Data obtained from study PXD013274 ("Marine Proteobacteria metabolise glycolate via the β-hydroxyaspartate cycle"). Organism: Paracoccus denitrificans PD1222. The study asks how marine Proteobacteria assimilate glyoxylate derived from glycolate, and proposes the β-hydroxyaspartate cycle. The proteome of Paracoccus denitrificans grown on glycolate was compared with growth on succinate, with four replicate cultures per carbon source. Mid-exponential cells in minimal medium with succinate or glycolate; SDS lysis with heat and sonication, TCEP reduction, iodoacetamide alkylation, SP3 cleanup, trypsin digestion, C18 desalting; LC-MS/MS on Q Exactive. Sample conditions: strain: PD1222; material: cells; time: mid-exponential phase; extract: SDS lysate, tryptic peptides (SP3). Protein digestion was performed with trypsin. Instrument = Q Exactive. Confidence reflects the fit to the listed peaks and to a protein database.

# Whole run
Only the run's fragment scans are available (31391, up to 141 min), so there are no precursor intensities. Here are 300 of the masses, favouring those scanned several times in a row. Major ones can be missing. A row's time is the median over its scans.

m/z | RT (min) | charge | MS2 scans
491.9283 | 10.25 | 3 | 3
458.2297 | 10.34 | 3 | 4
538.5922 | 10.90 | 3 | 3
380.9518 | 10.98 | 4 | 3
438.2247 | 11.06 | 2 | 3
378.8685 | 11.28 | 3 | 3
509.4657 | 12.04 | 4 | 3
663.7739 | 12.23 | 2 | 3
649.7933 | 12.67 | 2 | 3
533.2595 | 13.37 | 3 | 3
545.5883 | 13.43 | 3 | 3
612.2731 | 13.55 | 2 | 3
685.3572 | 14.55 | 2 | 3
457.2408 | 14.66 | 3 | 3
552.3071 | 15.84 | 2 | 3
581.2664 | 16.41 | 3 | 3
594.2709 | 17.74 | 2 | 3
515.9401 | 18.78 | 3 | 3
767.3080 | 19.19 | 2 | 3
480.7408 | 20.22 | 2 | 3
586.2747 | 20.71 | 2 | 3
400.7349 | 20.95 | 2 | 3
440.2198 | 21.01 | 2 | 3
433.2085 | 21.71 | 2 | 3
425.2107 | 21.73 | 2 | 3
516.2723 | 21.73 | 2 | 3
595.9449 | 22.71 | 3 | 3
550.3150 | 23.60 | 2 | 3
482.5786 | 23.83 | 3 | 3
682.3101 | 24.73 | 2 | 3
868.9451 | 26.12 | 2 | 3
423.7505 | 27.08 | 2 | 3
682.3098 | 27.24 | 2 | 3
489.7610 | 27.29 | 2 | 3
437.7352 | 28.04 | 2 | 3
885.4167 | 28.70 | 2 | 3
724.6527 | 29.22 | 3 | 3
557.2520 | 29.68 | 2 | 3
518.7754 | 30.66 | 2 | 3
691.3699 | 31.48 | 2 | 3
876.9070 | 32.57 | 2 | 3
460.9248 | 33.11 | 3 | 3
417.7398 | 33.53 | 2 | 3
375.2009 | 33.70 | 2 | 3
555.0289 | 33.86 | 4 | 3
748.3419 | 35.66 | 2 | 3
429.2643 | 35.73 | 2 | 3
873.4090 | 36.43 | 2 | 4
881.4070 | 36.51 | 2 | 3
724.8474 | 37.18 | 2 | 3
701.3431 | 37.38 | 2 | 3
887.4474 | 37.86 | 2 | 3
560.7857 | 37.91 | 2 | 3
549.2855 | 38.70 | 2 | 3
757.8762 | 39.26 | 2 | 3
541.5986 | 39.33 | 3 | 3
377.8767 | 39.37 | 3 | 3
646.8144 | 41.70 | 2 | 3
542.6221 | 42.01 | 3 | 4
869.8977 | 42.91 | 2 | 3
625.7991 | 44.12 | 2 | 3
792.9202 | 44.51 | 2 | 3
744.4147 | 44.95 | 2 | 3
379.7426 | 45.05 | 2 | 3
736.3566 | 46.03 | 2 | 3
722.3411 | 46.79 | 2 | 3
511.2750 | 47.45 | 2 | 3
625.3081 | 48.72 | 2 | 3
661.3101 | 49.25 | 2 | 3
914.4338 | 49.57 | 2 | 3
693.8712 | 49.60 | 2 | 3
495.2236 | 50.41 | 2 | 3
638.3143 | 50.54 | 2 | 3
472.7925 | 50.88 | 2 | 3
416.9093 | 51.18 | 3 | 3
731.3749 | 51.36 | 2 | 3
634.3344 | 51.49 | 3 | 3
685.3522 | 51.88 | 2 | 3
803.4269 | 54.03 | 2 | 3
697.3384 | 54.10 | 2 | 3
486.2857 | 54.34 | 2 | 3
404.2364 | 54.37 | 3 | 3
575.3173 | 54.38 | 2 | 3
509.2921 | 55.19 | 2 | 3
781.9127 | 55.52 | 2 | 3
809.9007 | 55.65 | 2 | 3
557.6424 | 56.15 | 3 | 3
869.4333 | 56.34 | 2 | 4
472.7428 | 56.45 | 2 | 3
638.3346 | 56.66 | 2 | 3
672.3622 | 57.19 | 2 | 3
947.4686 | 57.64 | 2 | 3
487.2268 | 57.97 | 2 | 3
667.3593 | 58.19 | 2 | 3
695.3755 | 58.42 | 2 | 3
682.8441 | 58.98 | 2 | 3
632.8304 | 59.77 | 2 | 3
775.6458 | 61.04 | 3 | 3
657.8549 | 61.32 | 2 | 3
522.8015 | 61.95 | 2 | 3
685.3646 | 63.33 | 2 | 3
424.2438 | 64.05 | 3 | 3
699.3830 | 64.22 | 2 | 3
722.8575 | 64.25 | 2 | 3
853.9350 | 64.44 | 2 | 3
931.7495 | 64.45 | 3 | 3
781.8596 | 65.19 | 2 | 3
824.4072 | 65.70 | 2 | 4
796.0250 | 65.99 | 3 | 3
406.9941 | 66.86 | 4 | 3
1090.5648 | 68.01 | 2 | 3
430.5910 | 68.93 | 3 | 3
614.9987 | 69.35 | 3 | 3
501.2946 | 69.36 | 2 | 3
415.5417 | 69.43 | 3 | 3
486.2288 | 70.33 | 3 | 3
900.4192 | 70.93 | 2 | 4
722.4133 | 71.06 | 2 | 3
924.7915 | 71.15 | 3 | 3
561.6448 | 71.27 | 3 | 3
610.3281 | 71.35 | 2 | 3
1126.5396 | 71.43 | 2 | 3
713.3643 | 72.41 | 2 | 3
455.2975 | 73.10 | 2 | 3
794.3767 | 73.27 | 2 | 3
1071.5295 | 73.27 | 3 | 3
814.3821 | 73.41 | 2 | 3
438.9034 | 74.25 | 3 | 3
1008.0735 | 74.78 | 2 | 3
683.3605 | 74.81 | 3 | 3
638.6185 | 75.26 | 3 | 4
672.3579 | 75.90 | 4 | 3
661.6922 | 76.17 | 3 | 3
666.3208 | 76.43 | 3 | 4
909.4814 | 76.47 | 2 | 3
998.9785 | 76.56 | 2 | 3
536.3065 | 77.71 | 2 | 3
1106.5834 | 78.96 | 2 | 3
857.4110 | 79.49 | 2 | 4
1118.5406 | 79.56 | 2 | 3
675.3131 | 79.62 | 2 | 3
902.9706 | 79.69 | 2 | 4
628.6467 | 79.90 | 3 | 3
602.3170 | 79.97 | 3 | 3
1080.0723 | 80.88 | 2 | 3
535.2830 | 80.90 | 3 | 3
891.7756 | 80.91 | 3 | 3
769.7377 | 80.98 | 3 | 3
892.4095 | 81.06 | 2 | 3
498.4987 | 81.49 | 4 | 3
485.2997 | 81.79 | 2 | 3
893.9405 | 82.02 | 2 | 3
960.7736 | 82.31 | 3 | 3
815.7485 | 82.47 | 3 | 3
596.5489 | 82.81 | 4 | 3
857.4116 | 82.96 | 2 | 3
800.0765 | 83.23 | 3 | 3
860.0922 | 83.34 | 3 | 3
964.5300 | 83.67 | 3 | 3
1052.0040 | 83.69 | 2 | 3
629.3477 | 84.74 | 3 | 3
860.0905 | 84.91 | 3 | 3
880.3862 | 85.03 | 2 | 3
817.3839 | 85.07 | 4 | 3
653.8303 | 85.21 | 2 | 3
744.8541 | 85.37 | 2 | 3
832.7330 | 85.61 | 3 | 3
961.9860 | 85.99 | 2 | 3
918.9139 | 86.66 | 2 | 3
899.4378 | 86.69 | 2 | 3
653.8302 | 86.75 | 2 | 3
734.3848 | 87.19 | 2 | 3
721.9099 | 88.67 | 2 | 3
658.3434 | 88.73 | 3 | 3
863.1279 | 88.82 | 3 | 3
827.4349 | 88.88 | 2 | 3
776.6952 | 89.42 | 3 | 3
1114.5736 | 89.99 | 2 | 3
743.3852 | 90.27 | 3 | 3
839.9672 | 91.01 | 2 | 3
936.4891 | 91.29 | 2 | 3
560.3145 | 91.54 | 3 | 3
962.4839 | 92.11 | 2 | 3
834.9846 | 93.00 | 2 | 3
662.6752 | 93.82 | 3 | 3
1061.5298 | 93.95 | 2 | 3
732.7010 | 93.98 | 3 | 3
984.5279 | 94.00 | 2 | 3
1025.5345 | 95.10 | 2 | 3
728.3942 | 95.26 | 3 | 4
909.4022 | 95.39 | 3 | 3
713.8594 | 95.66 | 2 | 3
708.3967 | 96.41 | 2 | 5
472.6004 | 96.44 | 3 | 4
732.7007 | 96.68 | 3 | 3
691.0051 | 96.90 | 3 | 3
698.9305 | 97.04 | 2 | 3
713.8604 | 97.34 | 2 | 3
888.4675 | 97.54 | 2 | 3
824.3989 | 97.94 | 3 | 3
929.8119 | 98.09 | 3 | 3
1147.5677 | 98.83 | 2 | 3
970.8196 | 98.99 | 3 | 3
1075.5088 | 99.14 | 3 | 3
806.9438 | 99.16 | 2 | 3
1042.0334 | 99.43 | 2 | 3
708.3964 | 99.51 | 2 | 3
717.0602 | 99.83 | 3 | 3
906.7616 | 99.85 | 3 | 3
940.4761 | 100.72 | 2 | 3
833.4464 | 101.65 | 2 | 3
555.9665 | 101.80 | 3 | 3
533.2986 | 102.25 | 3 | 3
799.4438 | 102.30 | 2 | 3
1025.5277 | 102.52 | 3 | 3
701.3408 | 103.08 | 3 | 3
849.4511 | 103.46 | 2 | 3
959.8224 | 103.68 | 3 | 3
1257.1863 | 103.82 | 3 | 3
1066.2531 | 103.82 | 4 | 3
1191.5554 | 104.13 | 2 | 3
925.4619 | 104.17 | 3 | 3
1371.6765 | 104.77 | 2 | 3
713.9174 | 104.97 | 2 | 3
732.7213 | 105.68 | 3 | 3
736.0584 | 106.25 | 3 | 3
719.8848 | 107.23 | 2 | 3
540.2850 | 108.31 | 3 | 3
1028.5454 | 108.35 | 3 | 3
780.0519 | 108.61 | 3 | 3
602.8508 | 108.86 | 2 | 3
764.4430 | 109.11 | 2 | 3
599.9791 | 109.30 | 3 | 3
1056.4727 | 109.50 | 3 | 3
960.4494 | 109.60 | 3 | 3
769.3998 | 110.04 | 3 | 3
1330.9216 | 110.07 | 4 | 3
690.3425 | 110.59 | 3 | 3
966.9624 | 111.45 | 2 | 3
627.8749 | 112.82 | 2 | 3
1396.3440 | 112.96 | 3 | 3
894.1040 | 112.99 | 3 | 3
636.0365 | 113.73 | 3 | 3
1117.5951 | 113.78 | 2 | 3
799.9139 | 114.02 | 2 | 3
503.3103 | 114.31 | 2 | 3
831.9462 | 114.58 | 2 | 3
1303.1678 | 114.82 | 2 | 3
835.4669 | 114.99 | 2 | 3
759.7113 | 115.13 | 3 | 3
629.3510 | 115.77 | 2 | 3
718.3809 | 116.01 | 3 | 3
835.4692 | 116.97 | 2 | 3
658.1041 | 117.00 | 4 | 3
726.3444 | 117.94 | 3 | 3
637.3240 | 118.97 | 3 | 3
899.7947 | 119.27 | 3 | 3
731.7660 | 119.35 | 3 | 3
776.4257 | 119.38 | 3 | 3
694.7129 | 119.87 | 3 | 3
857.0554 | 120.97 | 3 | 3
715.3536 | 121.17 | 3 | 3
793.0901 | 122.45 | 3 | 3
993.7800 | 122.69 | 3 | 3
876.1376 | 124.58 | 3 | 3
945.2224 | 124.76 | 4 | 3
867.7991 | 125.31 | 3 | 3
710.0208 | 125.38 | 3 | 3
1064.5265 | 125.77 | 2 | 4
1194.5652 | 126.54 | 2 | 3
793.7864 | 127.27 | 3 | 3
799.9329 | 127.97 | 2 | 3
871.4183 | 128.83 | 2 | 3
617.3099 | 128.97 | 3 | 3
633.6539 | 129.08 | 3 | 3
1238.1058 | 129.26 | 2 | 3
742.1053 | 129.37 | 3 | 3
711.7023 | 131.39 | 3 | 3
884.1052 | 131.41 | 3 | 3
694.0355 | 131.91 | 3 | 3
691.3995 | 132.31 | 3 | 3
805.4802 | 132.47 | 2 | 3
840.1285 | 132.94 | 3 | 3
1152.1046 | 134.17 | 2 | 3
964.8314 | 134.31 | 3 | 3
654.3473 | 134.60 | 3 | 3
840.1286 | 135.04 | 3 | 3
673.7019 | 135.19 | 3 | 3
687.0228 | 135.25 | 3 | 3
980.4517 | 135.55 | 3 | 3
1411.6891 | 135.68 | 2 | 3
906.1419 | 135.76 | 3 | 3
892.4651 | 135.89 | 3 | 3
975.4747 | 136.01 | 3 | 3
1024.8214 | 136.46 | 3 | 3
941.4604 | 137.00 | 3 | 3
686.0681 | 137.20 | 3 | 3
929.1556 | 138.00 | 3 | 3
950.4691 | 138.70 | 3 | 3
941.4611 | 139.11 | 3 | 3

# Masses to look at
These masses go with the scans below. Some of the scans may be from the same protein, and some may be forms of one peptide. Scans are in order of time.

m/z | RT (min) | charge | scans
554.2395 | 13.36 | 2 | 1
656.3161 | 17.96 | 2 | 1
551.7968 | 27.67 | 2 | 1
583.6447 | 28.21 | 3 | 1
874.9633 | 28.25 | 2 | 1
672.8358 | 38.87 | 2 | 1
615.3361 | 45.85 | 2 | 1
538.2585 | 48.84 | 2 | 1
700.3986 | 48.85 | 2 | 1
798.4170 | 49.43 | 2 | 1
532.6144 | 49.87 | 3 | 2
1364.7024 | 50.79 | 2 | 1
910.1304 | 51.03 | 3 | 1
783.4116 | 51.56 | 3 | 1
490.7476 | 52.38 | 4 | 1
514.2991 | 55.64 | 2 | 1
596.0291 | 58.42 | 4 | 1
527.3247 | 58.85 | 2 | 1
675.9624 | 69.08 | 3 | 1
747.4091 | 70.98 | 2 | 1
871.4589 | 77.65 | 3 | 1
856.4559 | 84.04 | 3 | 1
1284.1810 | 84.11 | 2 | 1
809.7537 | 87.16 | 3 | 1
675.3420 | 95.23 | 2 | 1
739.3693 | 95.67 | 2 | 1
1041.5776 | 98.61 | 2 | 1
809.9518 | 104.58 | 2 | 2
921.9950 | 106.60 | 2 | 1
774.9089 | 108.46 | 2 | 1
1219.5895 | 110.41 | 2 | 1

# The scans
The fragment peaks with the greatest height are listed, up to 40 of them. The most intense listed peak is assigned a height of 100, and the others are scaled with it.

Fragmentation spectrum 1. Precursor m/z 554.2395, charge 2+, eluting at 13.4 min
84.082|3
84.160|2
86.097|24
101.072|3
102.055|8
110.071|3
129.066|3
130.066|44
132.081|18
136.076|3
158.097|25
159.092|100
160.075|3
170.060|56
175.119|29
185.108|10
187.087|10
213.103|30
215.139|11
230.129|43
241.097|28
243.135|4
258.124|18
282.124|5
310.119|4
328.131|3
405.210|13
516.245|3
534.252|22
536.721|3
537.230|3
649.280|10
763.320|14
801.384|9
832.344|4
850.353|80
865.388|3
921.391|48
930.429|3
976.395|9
Hits:
- WASNDETER (prob. 99%)
Peak labels: E immonium 102.06 | W immonium 159.09 | y1 175.12 | a2 230.13 | b2 258.12 | y3 405.21 | y4-H2O 516.25 | y4 534.25 | y5 649.28 | y6 763.32 | y7-H2O 832.34 | y7 850.35 | y8 921.39

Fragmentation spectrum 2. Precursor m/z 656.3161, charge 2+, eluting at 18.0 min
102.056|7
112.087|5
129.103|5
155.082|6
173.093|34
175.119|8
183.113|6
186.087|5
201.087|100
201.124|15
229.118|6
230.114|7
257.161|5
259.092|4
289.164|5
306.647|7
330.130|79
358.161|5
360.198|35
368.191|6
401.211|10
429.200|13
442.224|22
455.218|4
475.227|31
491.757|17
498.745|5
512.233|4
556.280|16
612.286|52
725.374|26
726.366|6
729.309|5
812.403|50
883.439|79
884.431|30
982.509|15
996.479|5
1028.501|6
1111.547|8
Hits:
- AEEVASLHDAGGR (prob. 99%)
Peak labels: E immonium 102.06 | R-NH3 immonium 112.09 | a2 173.09 | y1 175.12 | SL-H2O internal 183.11 | AGG internal 186.09 | b2 201.09 | SL internal 201.12 | EV internal 229.12 | EE internal 259.09 | y3 289.16 | y6^2+ 306.65 | b3 330.13 | EEV internal 358.16 | y4 360.20 | b4 429.20 | y9^2+ 442.22 | y5 475.23 | y10^2+ 491.76 | y11^2+ 556.28 | y6 612.29 | y7 725.37 | y8 812.40 | y9 883.44 | y10 982.51 | y11 1111.55

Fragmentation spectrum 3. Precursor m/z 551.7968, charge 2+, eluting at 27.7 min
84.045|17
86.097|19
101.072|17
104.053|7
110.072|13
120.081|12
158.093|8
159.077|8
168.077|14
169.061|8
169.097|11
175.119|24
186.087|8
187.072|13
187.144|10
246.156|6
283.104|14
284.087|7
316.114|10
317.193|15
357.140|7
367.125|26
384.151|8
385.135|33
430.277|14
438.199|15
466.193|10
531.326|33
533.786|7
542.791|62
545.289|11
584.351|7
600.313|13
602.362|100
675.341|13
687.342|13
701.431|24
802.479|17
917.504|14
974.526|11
Hits:
- QGDTVATIAAR (prob. 99%)
Peak labels: Q-NH3 immonium 84.05 | L/I immonium 86.10 | a1 101.07 | a2 158.09 | b2-H2O 168.08 | b2-NH3 169.06 | y1 175.12 | b2 186.09 | y2 246.16 | b3-H2O 283.10 | b3-NH3 284.09 | y3 317.19 | b4-H2O 384.15 | b4-NH3 385.14 | y4 430.28 | y5 531.33 | prec-H2O^2+ 542.79 | y6-H2O 584.35 | y6 602.36 | y7 701.43 | y8 802.48 | y9 917.50 | y10 974.53

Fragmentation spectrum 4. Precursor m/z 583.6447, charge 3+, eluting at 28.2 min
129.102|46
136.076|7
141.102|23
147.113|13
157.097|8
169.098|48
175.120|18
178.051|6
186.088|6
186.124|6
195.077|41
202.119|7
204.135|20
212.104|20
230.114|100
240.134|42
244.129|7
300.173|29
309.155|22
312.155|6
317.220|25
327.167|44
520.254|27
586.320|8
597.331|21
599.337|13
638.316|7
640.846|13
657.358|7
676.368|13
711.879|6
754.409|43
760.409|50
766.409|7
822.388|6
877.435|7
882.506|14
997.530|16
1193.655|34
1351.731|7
Hits:
- TQPAASPVDKPAGPDLGK (prob. 99%)
Peak labels: y1-H2O 129.10 | PA-CO internal 141.10 | y1 147.11 | PA internal 169.10 | y2-H2O 186.12 | a2 202.12 | y2 204.14 | b2-H2O 212.10 | b2 230.11 | PAA internal 240.13 | DK internal 244.13 | b3-H2O 309.16 | PVD internal 312.16 | y3 317.22 | b3 327.17 | y6 586.32 | y12^2+ 597.33 | y13^2+ 640.85 | y7 657.36 | y14^2+ 676.37 | y15^2+ 711.88 | y8 754.41 | y16^2+ 760.41 | y9 882.51 | y10 997.53 | y12 1193.66 | y14 1351.73

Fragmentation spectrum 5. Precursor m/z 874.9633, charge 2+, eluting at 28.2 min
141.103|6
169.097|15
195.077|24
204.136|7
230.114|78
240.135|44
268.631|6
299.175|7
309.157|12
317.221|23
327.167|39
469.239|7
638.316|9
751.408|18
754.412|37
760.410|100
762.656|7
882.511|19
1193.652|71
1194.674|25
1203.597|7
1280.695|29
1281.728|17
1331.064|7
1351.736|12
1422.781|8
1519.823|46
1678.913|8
The same neutral mass as scan 4, at another charge and at about the same time. The peaks in common include that scan's b3, y2, y3, y8, y9, y12, y14 and y16^2+.
Hits:
- TQPAASPVDKPAGPDLGK (prob. 99%)
Peak labels: PA-CO internal 141.10 | PA internal 169.10 | y2 204.14 | b2 230.11 | PAA internal 240.14 | a3 299.18 | b3-H2O 309.16 | y3 317.22 | b3 327.17 | b5 469.24 | y16-H2O^2+ 751.41 | y8 754.41 | y16^2+ 760.41 | y9 882.51 | y12 1193.65 | b13-NH3 1203.60 | y13 1280.70 | y14 1351.74 | y15 1422.78 | y16 1519.82

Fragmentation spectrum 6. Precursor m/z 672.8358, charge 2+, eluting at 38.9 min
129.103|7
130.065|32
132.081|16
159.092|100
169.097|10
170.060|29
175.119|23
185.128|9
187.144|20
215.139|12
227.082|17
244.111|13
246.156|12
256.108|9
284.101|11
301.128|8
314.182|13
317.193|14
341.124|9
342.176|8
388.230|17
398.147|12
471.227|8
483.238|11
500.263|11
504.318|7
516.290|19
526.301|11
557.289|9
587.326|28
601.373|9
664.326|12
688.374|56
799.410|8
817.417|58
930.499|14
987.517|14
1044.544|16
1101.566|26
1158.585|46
Hits:
- WGGGGLETAQAAAR (prob. 99%)
Peak labels: W immonium 159.09 | y1 175.12 | b2 244.11 | y2 246.16 | b3 301.13 | y3 317.19 | AQAA internal 342.18 | y4 388.23 | y5 516.29 | y6 587.33 | prec-NH3^2+ 664.33 | y7 688.37 | y8-H2O 799.41 | y8 817.42 | y9 930.50 | y10 987.52 | y11 1044.54 | y12 1101.57 | y13 1158.59

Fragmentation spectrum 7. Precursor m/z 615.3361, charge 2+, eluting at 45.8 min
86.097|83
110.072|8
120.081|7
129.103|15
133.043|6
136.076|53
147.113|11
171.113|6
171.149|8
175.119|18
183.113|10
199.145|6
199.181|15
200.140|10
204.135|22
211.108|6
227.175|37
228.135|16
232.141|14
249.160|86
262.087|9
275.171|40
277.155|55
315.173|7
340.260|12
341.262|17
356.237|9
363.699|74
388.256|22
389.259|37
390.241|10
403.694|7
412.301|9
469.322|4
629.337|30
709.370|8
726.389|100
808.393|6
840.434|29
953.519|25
Hits:
- YILNPPGTQAR (prob. 99%)
Peak labels: L/I immonium 86.10 | Y immonium 136.08 | y1 175.12 | IL-CO internal 199.18 | LN-CO internal 200.14 | IL internal 227.18 | LN internal 228.14 | a2 249.16 | b2 277.16 | y6^2+ 315.17 | y7^2+ 363.70 | b3 390.24 | y6 629.34 | y7-NH3 709.37 | y7 726.39 | y8 840.43 | y9 953.52

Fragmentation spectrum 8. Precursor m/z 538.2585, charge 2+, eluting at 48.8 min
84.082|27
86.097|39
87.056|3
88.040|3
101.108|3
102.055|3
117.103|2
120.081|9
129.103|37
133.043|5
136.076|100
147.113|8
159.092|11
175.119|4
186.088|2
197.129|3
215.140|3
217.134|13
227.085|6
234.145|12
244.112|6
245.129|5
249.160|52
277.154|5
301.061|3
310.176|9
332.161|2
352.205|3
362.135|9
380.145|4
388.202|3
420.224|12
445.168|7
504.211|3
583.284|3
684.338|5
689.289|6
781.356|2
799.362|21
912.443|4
Hits:
- YIDTYWSK (prob. 99%)
Peak labels: K-NH3 immonium 84.08 | L/I immonium 86.10 | D immonium 88.04 | K immonium 101.11 | y1-H2O 129.10 | Y immonium 136.08 | y1 147.11 | W immonium 159.09 | y2 234.15 | a2 249.16 | b2 277.15 | DTY-H2O internal 362.14 | DTY internal 380.15 | y3 420.22 | y4 583.28 | y5 684.34 | y6-H2O 781.36 | y6 799.36 | y7 912.44

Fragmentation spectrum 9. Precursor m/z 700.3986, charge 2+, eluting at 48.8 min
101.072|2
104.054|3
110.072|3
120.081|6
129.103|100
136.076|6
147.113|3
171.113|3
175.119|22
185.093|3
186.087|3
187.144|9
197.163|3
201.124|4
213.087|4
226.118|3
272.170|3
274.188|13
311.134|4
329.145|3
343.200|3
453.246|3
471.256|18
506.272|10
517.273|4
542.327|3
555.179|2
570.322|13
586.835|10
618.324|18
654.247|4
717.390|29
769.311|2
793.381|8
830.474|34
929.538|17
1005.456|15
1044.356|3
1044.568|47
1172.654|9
Hits:
- GGIKDVLVTNEVR (prob. 99%)
Peak labels: GI internal 171.11 | y1 175.12 | VT internal 201.12 | y2 274.19 | KDV internal 343.20 | b5-H2O 453.25 | b5 471.26 | y4 517.27 | a6 542.33 | b6 570.32 | y10^2+ 586.84 | y5 618.32 | y6 717.39 | y7 830.47 | y8 929.54 | y9 1044.57 | y10 1172.65

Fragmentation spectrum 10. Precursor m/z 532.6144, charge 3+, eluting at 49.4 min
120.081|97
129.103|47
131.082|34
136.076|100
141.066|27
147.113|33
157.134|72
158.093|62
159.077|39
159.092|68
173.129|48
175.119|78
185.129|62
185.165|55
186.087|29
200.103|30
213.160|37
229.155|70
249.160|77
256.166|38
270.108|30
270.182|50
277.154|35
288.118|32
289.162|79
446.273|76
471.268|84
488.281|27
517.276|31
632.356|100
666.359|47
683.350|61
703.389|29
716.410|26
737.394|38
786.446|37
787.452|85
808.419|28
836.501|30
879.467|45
Hits:
- QHVVAAGETAWSIAR (prob. 90%)
Peak labels: y1-NH3 158.09 | W immonium 159.09 | y1 175.12 | y4 446.27 | y5 632.36 | y6 703.39

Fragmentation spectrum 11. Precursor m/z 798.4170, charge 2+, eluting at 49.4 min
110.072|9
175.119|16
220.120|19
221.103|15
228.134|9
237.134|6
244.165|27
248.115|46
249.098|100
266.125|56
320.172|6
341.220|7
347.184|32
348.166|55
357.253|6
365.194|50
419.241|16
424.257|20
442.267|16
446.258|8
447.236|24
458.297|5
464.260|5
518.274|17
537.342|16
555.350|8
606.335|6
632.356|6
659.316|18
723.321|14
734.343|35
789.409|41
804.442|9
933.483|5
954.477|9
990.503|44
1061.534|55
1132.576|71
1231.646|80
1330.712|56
Hits:
- QHVVAAGETAWSIAR (prob. 99%)
Peak labels: H immonium 110.07 | y1 175.12 | HV internal 237.13 | b2-H2O 248.12 | b2-NH3 249.10 | b2 266.13 | VVAA internal 341.22 | b3-H2O 347.18 | b3-NH3 348.17 | b3 365.19 | b4-H2O 446.26 | b9^2+ 447.24 | b4 464.26 | b5-NH3 518.27 | b6 606.34 | y5 632.36 | prec-H2O^2+ 789.41 | y7 804.44 | y8 933.48 | y9 990.50 | y10 1061.53 | y11 1132.58 | y12 1231.65 | y13 1330.71

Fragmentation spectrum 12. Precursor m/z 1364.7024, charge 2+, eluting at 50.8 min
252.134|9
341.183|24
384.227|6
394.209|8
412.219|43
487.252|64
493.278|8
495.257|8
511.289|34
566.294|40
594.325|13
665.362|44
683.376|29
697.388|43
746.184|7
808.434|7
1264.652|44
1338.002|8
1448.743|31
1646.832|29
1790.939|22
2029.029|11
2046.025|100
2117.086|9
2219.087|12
Hits:
- PATAAVTAPGTGSPTPSPPSSAQPLPNEK (prob. 90%)
Peak labels: b3-H2O 252.13 | b4 341.18 | a5 384.23 | b5-H2O 394.21 | b5 412.22 | y4 487.25 | b6-H2O 493.28 | b6 511.29 | b7-H2O 594.33 | b8-H2O 665.36 | b8 683.38 | y6 697.39 | y7-NH3 808.43 | y12 1264.65 | y14 1448.74 | y16 1646.83 | y21 2046.03 | y22 2117.09

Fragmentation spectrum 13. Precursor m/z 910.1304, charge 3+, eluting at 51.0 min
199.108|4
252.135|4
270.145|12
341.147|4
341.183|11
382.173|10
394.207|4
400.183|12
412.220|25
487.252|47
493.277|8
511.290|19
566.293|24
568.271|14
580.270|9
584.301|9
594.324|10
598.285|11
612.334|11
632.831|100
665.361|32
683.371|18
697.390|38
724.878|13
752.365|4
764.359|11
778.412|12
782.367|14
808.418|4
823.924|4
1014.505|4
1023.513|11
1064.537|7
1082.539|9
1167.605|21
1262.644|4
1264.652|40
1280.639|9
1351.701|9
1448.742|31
Same neutral mass as scan 12, in a different charge state and at about the same time. Recurring here: scan 12's b4, b5, b6, b8, y4, y6, y12 and y14.
Hits:
- PATAAVTAPGTGSPTPSPPSSAQPLPNEK (prob. 90%)
Peak labels: PT internal 199.11 | b3-H2O 252.14 | b3 270.15 | PNE internal 341.15 | b4 341.18 | b5-H2O 394.21 | PGTGS internal 400.18 | b5 412.22 | y4 487.25 | b6-H2O 493.28 | b6 511.29 | PPSSAQ internal 568.27 | y11^2+ 584.30 | b7-H2O 594.32 | b7 612.33 | y12^2+ 632.83 | b8-H2O 665.36 | b8 683.37 | y6 697.39 | y14^2+ 724.88 | y7-NH3 808.42 | y16^2+ 823.92 | y21-H2O^2+ 1014.51 | y21^2+ 1023.51 | b13-H2O 1064.54 | b13 1082.54 | y11 1167.61 | b15-H2O 1262.64 | y12 1264.65 | b15 1280.64 | y13 1351.70 | y14 1448.74

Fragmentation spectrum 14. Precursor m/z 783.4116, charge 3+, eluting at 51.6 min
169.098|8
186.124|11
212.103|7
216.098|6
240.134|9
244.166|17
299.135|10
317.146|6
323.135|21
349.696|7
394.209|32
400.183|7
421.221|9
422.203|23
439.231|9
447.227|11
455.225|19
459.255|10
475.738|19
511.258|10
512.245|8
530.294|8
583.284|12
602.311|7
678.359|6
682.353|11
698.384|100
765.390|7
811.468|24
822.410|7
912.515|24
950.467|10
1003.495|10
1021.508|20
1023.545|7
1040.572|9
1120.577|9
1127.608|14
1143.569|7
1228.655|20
Hits:
- QPNVPAASGAGAVTSQTLPAASQPK (prob. 99%)
Peak labels: PA internal 169.10 | PN internal 212.10 | SQ internal 216.10 | PAA internal 240.13 | y2 244.17 | TSQ-H2O internal 299.14 | TSQ internal 317.15 | b3-NH3 323.14 | y7^2+ 349.70 | b4-H2O 421.22 | b4-NH3 422.20 | b4 439.23 | PAASQ internal 455.23 | y4 459.26 | y5 530.29 | b7 678.36 | y7 698.38 | b8 765.39 | y8 811.47 | b9 822.41 | y9 912.52 | b11 950.47 | b12-H2O 1003.50 | b12 1021.51 | y10-NH3 1023.55 | y10 1040.57 | b13 1120.58 | y11 1127.61 | y12 1228.66

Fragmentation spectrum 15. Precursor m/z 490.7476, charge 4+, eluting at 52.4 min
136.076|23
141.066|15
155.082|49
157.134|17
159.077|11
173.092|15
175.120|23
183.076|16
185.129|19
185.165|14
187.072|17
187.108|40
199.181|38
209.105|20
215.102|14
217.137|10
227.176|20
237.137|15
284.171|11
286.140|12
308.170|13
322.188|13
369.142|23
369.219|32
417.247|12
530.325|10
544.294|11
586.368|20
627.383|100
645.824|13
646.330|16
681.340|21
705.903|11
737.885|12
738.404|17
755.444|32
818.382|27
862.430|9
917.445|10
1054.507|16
Hits:
- EAADVLAHVHVGDTFNHK (prob. 90%)
Peak labels: a2 173.09 | b2-H2O 183.08 | y2 284.17 | ADV internal 286.14 | AHV internal 308.17 | LAH internal 322.19 | b4-H2O 369.14 | y11^2+ 645.82 | y5 646.33 | y12^2+ 681.34 | y13^2+ 737.89 | y7 818.38 | y8 917.45 | y9 1054.51

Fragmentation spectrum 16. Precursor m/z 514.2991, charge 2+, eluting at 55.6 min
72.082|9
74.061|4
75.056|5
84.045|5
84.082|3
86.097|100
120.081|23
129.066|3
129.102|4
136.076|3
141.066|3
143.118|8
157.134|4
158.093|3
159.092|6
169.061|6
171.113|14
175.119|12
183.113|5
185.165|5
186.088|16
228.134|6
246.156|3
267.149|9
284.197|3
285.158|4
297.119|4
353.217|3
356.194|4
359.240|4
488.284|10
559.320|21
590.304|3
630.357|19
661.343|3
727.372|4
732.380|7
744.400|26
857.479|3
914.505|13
Hits:
- LGLNAAELAR (prob. 99%)
Peak labels: E-H2O immonium 84.05 | L/I immonium 86.10 | a2 143.12 | y1-NH3 158.09 | b2 171.11 | y1 175.12 | NA internal 186.09 | LN internal 228.13 | y2 246.16 | b3 284.20 | GLN internal 285.16 | GLNA internal 356.19 | y3 359.24 | y4 488.28 | y5 559.32 | y6 630.36 | y7-NH3 727.37 | y7 744.40 | y8 857.48 | y9 914.51

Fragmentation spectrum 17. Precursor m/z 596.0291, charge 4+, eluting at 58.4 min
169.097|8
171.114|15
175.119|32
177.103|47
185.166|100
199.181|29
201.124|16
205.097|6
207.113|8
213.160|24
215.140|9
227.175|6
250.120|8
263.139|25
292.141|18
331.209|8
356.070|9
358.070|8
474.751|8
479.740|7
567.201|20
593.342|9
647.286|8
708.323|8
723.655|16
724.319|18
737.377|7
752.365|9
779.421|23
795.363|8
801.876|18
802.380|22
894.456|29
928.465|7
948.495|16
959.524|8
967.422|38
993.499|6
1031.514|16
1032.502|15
Hits:
- LVPGHC(cam)DPTC(cam)NVHDWYVGVR (prob. 90%)
Peak labels: y1 175.12 | a2 185.17 | b2 213.16 | YV internal 263.14 | PGH internal 292.14 | y3 331.21 | PGHC(cam)D internal 567.20 | y5 593.34 | y18^3+ 723.66 | y6 779.42 | y13^2+ 801.88 | y13^2+ M+1 802.38 | y7 894.46 | b16-H2O^2+ 967.42 | y8 1031.51

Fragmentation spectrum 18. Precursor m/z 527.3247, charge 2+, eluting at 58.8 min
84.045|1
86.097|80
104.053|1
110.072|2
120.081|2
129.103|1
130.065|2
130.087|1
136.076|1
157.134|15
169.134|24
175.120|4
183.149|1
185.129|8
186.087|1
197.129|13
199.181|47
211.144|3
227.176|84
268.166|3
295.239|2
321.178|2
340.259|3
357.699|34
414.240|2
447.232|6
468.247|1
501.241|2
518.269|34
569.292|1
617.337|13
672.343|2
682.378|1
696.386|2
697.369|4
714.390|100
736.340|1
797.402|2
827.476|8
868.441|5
Hits:
- LLIPVAGQSR (prob. 99%)
Peak labels: Q-NH3 immonium 84.05 | L/I immonium 86.10 | PV-CO internal 169.13 | y1 175.12 | IP-CO internal 183.15 | GQ internal 186.09 | PV internal 197.13 | a2 199.18 | IP internal 211.14 | b2 227.18 | PVA internal 268.17 | b3 340.26 | y7^2+ 357.70 | y8^2+ 414.24 | y4 447.23 | y5-NH3 501.24 | y5 518.27 | y6 617.34 | y7-H2O 696.39 | y7-NH3 697.37 | y7 714.39 | y8 827.48

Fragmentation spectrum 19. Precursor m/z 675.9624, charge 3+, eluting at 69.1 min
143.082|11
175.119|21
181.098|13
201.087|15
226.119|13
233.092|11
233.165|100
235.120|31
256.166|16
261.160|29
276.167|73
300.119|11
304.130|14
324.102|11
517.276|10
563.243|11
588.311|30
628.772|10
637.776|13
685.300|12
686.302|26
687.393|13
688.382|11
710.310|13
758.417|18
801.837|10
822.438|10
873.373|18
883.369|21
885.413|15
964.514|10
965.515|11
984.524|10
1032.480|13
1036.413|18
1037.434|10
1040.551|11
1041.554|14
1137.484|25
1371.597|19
Hits:
- FLYC(cam)APHTYYFGDDTR (prob. 99%)
Peak labels: y1 175.12 | a2 233.17 | PH internal 235.12 | b2 261.16 | y2 276.17 | YC(cam) internal 324.10 | y5 563.24 | y10-H2O^2+ 628.77 | y10^2+ 637.78 | y11^2+ 686.30 | y6 710.31 | y13^2+ 801.84 | y7 873.37 | y14^2+ 883.37 | y9 1137.48 | y11 1371.60

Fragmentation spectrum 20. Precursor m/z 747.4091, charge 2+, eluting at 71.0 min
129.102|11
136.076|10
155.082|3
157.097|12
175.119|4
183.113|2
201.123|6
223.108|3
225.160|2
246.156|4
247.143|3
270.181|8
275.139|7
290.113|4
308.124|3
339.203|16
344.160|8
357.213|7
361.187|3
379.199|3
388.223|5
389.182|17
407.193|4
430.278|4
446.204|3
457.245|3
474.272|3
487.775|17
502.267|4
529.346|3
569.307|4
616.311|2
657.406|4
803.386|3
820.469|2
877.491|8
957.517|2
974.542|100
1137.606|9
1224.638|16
Hits:
- GVISYPGYQVAIAR (prob. 99%)
Peak labels: a2 129.10 | Y immonium 136.08 | PG internal 155.08 | b2 157.10 | y1 175.12 | IS-H2O internal 183.11 | IS internal 201.12 | y2 246.16 | b3 270.18 | b4-H2O 339.20 | b4 357.21 | y4 430.28 | PGYQ internal 446.20 | y9^2+ 487.78 | b5-H2O 502.27 | y5 529.35 | y10^2+ 569.31 | PGYQVA internal 616.31 | y6 657.41 | y7 820.47 | y8 877.49 | y9-NH3 957.52 | y9 974.54 | y10 1137.61 | y11 1224.64

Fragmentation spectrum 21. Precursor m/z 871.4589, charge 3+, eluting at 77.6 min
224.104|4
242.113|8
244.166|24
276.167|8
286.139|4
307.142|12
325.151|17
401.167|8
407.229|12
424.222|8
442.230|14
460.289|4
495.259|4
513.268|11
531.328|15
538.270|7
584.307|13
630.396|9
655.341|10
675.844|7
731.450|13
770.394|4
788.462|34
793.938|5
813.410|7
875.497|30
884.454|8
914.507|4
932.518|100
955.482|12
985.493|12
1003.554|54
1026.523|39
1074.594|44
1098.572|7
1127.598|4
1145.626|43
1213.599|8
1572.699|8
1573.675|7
Hits:
- GKNDGIDIAAAPGSTVAAAGSGTVAAITR (prob. 99%)
Peak labels: PGS-H2O internal 224.10 | PGS internal 242.11 | y2 276.17 | PGSTV internal 442.23 | y4 460.29 | PGSTVA internal 513.27 | y5 531.33 | y6 630.40 | b15-H2O^2+ 675.84 | y7 731.45 | y8 788.46 | y18^2+ 793.94 | b8 813.41 | y9 875.50 | b9 884.45 | y10-H2O 914.51 | y10 932.52 | b10 955.48 | y11 1003.55 | b11 1026.52 | y12 1074.59 | y13 1145.63
Probably mixed in: AVDDEDLNGYLMYPK [z=2] - y2 244.17 | b3 286.14 | b4 401.17 | y3 407.23 | y4 538.27 | y9 1098.57 | y10 1213.60 | y13 1572.70

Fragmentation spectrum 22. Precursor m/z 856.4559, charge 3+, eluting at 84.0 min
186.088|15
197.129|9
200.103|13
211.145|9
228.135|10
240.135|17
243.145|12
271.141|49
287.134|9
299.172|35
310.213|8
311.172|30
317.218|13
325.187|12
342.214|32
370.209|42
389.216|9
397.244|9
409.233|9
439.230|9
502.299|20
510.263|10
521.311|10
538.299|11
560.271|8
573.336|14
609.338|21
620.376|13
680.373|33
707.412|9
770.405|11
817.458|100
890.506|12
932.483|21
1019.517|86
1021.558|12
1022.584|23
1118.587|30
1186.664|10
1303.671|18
Hits:
- VAAGAPAAAPIVSSTGQVSDPFAGQGIK (prob. 99%)
Peak labels: GQ internal 186.09 | AAG internal 200.10 | PI internal 211.15 | QV internal 228.14 | APA internal 240.14 | AAGA internal 271.14 | TGQ internal 287.13 | b4 299.17 | PIV internal 310.21 | APAA internal 311.17 | y3 317.22 | a5 342.21 | b5 370.21 | PIVS internal 397.24 | y8^2+ 409.23 | y5 502.30 | y10^2+ 510.26 | PAAAPI internal 521.31 | b7 538.30 | y6 573.34 | b8 609.34 | b9 680.37 | y8 817.46 | b11 890.51 | y9 932.48 | y10 1019.52 | y11 1118.59 | y13 1303.67

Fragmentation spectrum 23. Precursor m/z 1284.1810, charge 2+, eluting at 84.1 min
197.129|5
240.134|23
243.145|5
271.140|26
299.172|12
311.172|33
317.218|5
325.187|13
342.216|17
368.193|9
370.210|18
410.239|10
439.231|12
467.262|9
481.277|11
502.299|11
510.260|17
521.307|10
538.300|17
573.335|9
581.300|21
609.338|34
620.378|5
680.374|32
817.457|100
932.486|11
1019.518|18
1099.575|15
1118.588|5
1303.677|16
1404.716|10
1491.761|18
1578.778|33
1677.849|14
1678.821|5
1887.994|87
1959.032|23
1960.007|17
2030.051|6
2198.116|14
Same neutral mass as scan 22, at another charge and at about the same time. The peaks in common include that scan's y3, y5, y6, y8, y9, y10, y11 and y13.
Hits:
- VAAGAPAAAPIVSSTGQVSDPFAGQGIK (prob. 99%)
Peak labels: APA internal 240.13 | AAGA internal 271.14 | b4 299.17 | APAA internal 311.17 | y3 317.22 | a5 342.22 | b5 370.21 | b6 467.26 | y5 502.30 | PAAAPI internal 521.31 | b7 538.30 | y6 573.34 | b8 609.34 | b9 680.37 | y8 817.46 | y9 932.49 | y10 1019.52 | y23^2+ 1099.58 | y11 1118.59 | y13 1303.68 | y14 1404.72 | y15 1491.76 | y16 1578.78 | y17 1677.85 | y19 1887.99 | y20 1959.03 | y21 2030.05

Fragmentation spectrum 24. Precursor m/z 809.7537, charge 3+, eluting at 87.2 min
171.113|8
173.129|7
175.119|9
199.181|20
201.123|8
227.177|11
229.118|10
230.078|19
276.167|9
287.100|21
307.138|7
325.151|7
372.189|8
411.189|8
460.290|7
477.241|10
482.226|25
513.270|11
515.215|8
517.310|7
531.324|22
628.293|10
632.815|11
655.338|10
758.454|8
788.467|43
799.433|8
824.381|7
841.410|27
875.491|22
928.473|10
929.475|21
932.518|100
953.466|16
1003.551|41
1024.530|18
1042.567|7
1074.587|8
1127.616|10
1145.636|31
Against scan 21, this peptide measures about 185.12 Da lighter. Recurring here: that scan's y4, y5, y8, y9, y10, y11, y12 and y13. Moved by the same mass: scan 21's b8 to 628.29 (b6 here), b11 to 841.41 (b9 here).
Hits:
- NDGIDIAAAPGSTVAAAGSGTVAAITR (prob. 99%)
Peak labels: GI internal 171.11 | TV-CO internal 173.13 | y1 175.12 | TV internal 201.12 | ID internal 229.12 | b2 230.08 | y2 276.17 | b3 287.10 | y4 460.29 | PGSTVA internal 513.27 | b5 515.22 | y5 531.32 | b6 628.29 | y8 788.47 | b9-NH3 824.38 | b9 841.41 | y9 875.49 | y10 932.52 | y11 1003.55 | y12 1074.59 | y13-H2O 1127.62 | y13 1145.64

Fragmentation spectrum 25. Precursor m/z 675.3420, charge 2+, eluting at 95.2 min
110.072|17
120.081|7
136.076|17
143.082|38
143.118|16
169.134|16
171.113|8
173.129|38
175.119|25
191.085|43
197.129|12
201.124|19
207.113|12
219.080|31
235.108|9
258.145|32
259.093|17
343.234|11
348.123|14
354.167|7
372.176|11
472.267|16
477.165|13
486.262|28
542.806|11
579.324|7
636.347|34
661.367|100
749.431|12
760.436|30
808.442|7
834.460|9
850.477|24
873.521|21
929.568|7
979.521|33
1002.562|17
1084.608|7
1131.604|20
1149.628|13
Hits:
- SMEELVPIFER (prob. 99%)
Peak labels: F immonium 120.08 | y1 175.12 | a2 191.09 | b2 219.08 | b3 348.12 | EEL-H2O internal 354.17 | EEL internal 372.18 | b4 477.17 | y5 661.37 | y6 760.44 | y7 873.52 | y8 1002.56 | y9 1131.60

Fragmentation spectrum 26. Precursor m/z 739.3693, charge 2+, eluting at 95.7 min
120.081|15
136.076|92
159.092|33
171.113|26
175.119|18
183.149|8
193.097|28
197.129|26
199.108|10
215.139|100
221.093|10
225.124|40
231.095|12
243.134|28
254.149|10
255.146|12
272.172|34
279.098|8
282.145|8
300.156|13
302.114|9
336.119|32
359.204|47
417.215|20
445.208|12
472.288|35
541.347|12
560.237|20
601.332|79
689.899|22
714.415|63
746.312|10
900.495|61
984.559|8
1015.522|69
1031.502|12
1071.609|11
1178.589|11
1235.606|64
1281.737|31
Hits:
- ELGYDWIELSPR (prob. 99%)
Peak labels: Y immonium 136.08 | W immonium 159.09 | LG internal 171.11 | y1 175.12 | GY-CO internal 193.10 | a2 215.14 | GY internal 221.09 | b2-H2O 225.12 | b2 243.13 | y2-NH3 255.15 | y2 272.17 | YD internal 279.10 | b3-H2O 282.15 | b3 300.16 | DW internal 302.11 | GYD internal 336.12 | y3 359.20 | b4-H2O 445.21 | y4 472.29 | b5-H2O 560.24 | y5 601.33 | y6 714.42 | b6-H2O 746.31 | y7 900.50 | y8 1015.52 | y9 1178.59 | y10 1235.61

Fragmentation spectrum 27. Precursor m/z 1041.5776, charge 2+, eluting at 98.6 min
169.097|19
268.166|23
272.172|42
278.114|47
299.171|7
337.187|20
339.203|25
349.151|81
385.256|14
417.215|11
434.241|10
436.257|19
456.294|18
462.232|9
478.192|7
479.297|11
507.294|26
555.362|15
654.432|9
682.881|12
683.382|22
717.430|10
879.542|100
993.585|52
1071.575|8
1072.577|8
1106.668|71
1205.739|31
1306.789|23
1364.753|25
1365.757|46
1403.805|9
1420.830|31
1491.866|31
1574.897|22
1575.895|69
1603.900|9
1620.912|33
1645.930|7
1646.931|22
Hits:
- YNAIEANTVLNPGAVVALPR (prob. 90%)
Peak labels: y2 272.17 | b2 278.11 | NAI internal 299.17 | b3 349.15 | y3 385.26 | a4 434.24 | y4 456.29 | b4 462.23 | y5 555.36 | y6 654.43 | y9 879.54 | y10 993.59 | y11 1106.67 | y12 1205.74 | y13 1306.79 | y14-NH3 1403.81 | y14 1420.83 | y15 1491.87 | y16 1620.91

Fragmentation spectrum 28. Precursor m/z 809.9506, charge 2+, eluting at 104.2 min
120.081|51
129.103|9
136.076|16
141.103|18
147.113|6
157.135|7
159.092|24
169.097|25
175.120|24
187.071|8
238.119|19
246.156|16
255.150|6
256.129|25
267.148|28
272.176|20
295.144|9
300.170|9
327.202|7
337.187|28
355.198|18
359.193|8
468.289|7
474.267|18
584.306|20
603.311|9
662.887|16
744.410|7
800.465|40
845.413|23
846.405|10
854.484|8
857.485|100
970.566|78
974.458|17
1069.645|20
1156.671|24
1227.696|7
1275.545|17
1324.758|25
Hits:
- FFPASVLGPSGISAIR (prob. 99%)
Peak labels: F immonium 120.08 | PA-CO internal 141.10 | PA internal 169.10 | y1 175.12 | PAS-H2O internal 238.12 | PAS internal 256.13 | a2 267.15 | b2 295.14 | PASV internal 355.20 | y14^2+ 662.89 | b7-H2O 744.41 | y8 800.47 | y9 857.49 | y10 970.57 | y11 1069.65 | y12 1156.67 | y13 1227.70 | y14 1324.76

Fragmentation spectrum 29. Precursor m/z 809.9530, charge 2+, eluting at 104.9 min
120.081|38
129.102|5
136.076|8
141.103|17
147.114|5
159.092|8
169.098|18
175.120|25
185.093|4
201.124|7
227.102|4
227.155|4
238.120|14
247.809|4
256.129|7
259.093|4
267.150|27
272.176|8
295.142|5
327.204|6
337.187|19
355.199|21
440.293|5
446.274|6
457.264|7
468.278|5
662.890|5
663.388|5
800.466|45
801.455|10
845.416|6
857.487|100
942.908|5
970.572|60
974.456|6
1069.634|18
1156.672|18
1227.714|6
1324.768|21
Same precursor as scan 28. Shared peaks include that scan's y8, y9, y10, y11, y12, y13, y14 and y14^2+.
Hits:
- FFPASVLGPSGISAIR (prob. 99%)
Peak labels: F immonium 120.08 | PA-CO internal 141.10 | PA internal 169.10 | y1 175.12 | PS internal 185.09 | IS internal 201.12 | PAS-H2O internal 238.12 | PAS internal 256.13 | a2 267.15 | b2 295.14 | PASV internal 355.20 | y4 446.27 | y14^2+ 662.89 | y14^2+ M+1 663.39 | y8 800.47 | y9 857.49 | y10 970.57 | y11 1069.63 | y12 1156.67 | y13 1227.71 | y14 1324.77

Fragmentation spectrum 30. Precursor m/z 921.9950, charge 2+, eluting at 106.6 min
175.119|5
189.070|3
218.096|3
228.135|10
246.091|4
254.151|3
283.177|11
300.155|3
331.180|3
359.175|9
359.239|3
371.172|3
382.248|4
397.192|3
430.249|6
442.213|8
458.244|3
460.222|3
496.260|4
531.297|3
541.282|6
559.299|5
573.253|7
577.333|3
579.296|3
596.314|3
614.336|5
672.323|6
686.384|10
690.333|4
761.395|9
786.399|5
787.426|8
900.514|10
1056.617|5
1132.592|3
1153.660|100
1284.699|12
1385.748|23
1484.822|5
Hits:
- GLGMVTMPGVLTPTEALR (prob. 99%)
Peak labels: y1 175.12 | GM internal 189.07 | b3 228.14 | PGV internal 254.15 | TPT internal 300.16 | a4 331.18 | b4 359.18 | y3 359.24 | a5 430.25 | b5 458.24 | b6-H2O 541.28 | y11^2+ 577.33 | b7-H2O 672.32 | y6 686.38 | b7 690.33 | y7 787.43 | y8 900.51 | y11 1153.66 | y12 1284.70 | y13 1385.75 | y14 1484.82

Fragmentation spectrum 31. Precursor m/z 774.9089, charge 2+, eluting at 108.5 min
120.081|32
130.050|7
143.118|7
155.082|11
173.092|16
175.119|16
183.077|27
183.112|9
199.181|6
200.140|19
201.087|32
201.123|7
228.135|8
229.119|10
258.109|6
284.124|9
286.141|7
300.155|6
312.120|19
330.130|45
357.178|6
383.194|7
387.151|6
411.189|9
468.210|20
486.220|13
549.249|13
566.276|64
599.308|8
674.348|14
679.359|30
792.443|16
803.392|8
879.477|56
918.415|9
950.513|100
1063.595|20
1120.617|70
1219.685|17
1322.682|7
Hits:
- EAEVGIASLLPMYR (prob. 99%)
Peak labels: a2 173.09 | y1 175.12 | b2-H2O 183.08 | SL-H2O internal 183.11 | b2 201.09 | SL internal 201.12 | EV internal 229.12 | EVG internal 286.14 | AEV internal 300.16 | b3-H2O 312.12 | b3 330.13 | AEVG internal 357.18 | b4-H2O 411.19 | b5-H2O 468.21 | b5 486.22 | y4-NH3 549.25 | y4 566.28 | b6 599.31 | y5 679.36 | y6 792.44 | y7 879.48 | y8 950.51 | y9 1063.60 | y10 1120.62 | y11 1219.69

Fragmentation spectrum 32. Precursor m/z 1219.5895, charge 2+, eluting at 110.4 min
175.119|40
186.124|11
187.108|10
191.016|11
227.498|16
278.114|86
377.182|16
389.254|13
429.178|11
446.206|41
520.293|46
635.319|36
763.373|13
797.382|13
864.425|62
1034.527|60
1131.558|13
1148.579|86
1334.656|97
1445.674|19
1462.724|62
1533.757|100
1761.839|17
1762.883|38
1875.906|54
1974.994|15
Hits:
- YNVSVNDLAQWNGLTQDMTLR (prob. 99%)
Peak labels: y1 175.12 | VS internal 187.11 | b2 278.11 | b3 377.18 | y3 389.25 | b4-H2O 446.21 | y4 520.29 | y5 635.32 | y6 763.37 | y7 864.43 | y9 1034.53 | y10-NH3 1131.56 | y10 1148.58 | y11 1334.66 | y12-NH3 1445.67 | y12 1462.72 | y13 1533.76 | y15 1761.84 | y16 1875.91 | y17 1974.99

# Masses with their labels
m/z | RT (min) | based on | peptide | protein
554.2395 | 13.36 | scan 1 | WASNDETER | Xylose isomerase domain protein TIM barrel (A1B2N2)
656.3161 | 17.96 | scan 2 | AEEVASLHDAGGR | 2-keto-3-deoxy-phosphogalactonate aldolase (A1BBU6)
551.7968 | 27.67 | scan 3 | QGDTVATIAAR | Peptidase M23B (A1B5L9)
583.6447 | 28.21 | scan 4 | TQPAASPVDKPAGPDLGK | Peptidase M23B (A1B5L9)
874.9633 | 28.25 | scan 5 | TQPAASPVDKPAGPDLGK | Peptidase M23B (A1B5L9)
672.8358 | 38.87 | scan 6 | WGGGGLETAQAAAR | Peptidase M23B (A1B5L9)
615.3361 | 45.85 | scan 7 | YILNPPGTQAR | Xylose isomerase domain protein TIM barrel (A1B2N2)
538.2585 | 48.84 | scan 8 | YIDTYWSK | Xylose isomerase domain protein TIM barrel (A1B2N2)
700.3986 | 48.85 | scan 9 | GGIKDVLVTNEVR | bhcC (or a close relative)
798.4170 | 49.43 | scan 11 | QHVVAAGETAWSIAR | Peptidase M23B (A1B5L9)
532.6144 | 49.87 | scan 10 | QHVVAAGETAWSIAR | Peptidase M23B (A1B5L9)
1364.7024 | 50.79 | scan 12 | PATAAVTAPGTGSPTPSPPSSAQPLPNEK | Peptidase M23B (A1B5L9)
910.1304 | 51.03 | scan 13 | PATAAVTAPGTGSPTPSPPSSAQPLPNEK | Peptidase M23B (A1B5L9)
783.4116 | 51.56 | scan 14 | QPNVPAASGAGAVTSQTLPAASQPK | Peptidase M23B (A1B5L9)
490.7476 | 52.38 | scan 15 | EAADVLAHVHVGDTFNHK | Xylose isomerase domain protein TIM barrel (A1B2N2)
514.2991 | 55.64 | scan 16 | LGLNAAELAR | Peptidase M23B (A1B5L9)
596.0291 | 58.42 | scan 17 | LVPGHC(cam)DPTC(cam)NVHDWYVGVR | bhcC (or a close relative)
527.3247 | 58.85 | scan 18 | LLIPVAGQSR | Peptidase M23B (A1B5L9)
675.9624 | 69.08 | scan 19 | FLYC(cam)APHTYYFGDDTR | Xylose isomerase domain protein TIM barrel (A1B2N2)
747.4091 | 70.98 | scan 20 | GVISYPGYQVAIAR | Peptidase M23B (A1B5L9)
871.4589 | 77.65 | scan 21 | GKNDGIDIAAAPGSTVAAAGSGTVAAITR | Peptidase M23B (A1B5L9)
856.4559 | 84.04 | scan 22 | VAAGAPAAAPIVSSTGQVSDPFAGQGIK | Peptidase M23B (A1B5L9)
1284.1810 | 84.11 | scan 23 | VAAGAPAAAPIVSSTGQVSDPFAGQGIK | Peptidase M23B (A1B5L9)
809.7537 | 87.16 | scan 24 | NDGIDIAAAPGSTVAAAGSGTVAAITR | Peptidase M23B (A1B5L9)
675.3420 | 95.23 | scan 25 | SMEELVPIFER | Xylose isomerase domain protein TIM barrel (A1B2N2)
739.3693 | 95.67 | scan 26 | ELGYDWIELSPR | Xylose isomerase domain protein TIM barrel (A1B2N2)
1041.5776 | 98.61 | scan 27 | YNAIEANTVLNPGAVVALPR | Peptidase M23B (A1B5L9)
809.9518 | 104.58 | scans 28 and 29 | FFPASVLGPSGISAIR | 2-keto-3-deoxy-phosphogalactonate aldolase (A1BBU6)
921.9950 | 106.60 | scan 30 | GLGMVTMPGVLTPTEALR | 2-keto-3-deoxy-phosphogalactonate aldolase (A1BBU6)
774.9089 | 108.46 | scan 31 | EAEVGIASLLPMYR | Xylose isomerase domain protein TIM barrel (A1B2N2)
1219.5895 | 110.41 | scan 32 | YNVSVNDLAQWNGLTQDMTLR | Peptidase M23B (A1B5L9)

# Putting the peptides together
- Scans 1, 7, 8, 15, 19, 25, 26 and 31: 8 peptides of Xylose isomerase domain protein TIM barrel (Pden_1679, A1B2N2). These scans cover residues 24-35, 61-83, 139-149, 184-199, 204-221, 228-238 and 293-300 of its 300 residues.
- Scans 2, 28, 29 and 30: 3 peptides of 2-keto-3-deoxy-phosphogalactonate aldolase (Pden_4930, A1BBU6). These scans cover residues 80-92, 109-126 and 137-152 of its 220 residues.
- Scans 3, 4, 5, 6, 10, 11, 12, 13, 14, 16, 18, 20, 21, 22, 23, 24, 27 and 32: 14 peptides of Peptidase M23B (Pden_2729, A1B5L9). These scans cover residues 38-51, 62-116, 118-185, 187-207, 212-268 and 294-322 of its 389 residues.
- Scans 9 and 17: 2 peptides of 3-hydroxy-D-aspartate aldolase (bhcC, A1B8Z1). These scans cover residues 96-108 and 351-370 of its 387 residues. Each could also come from a close relative.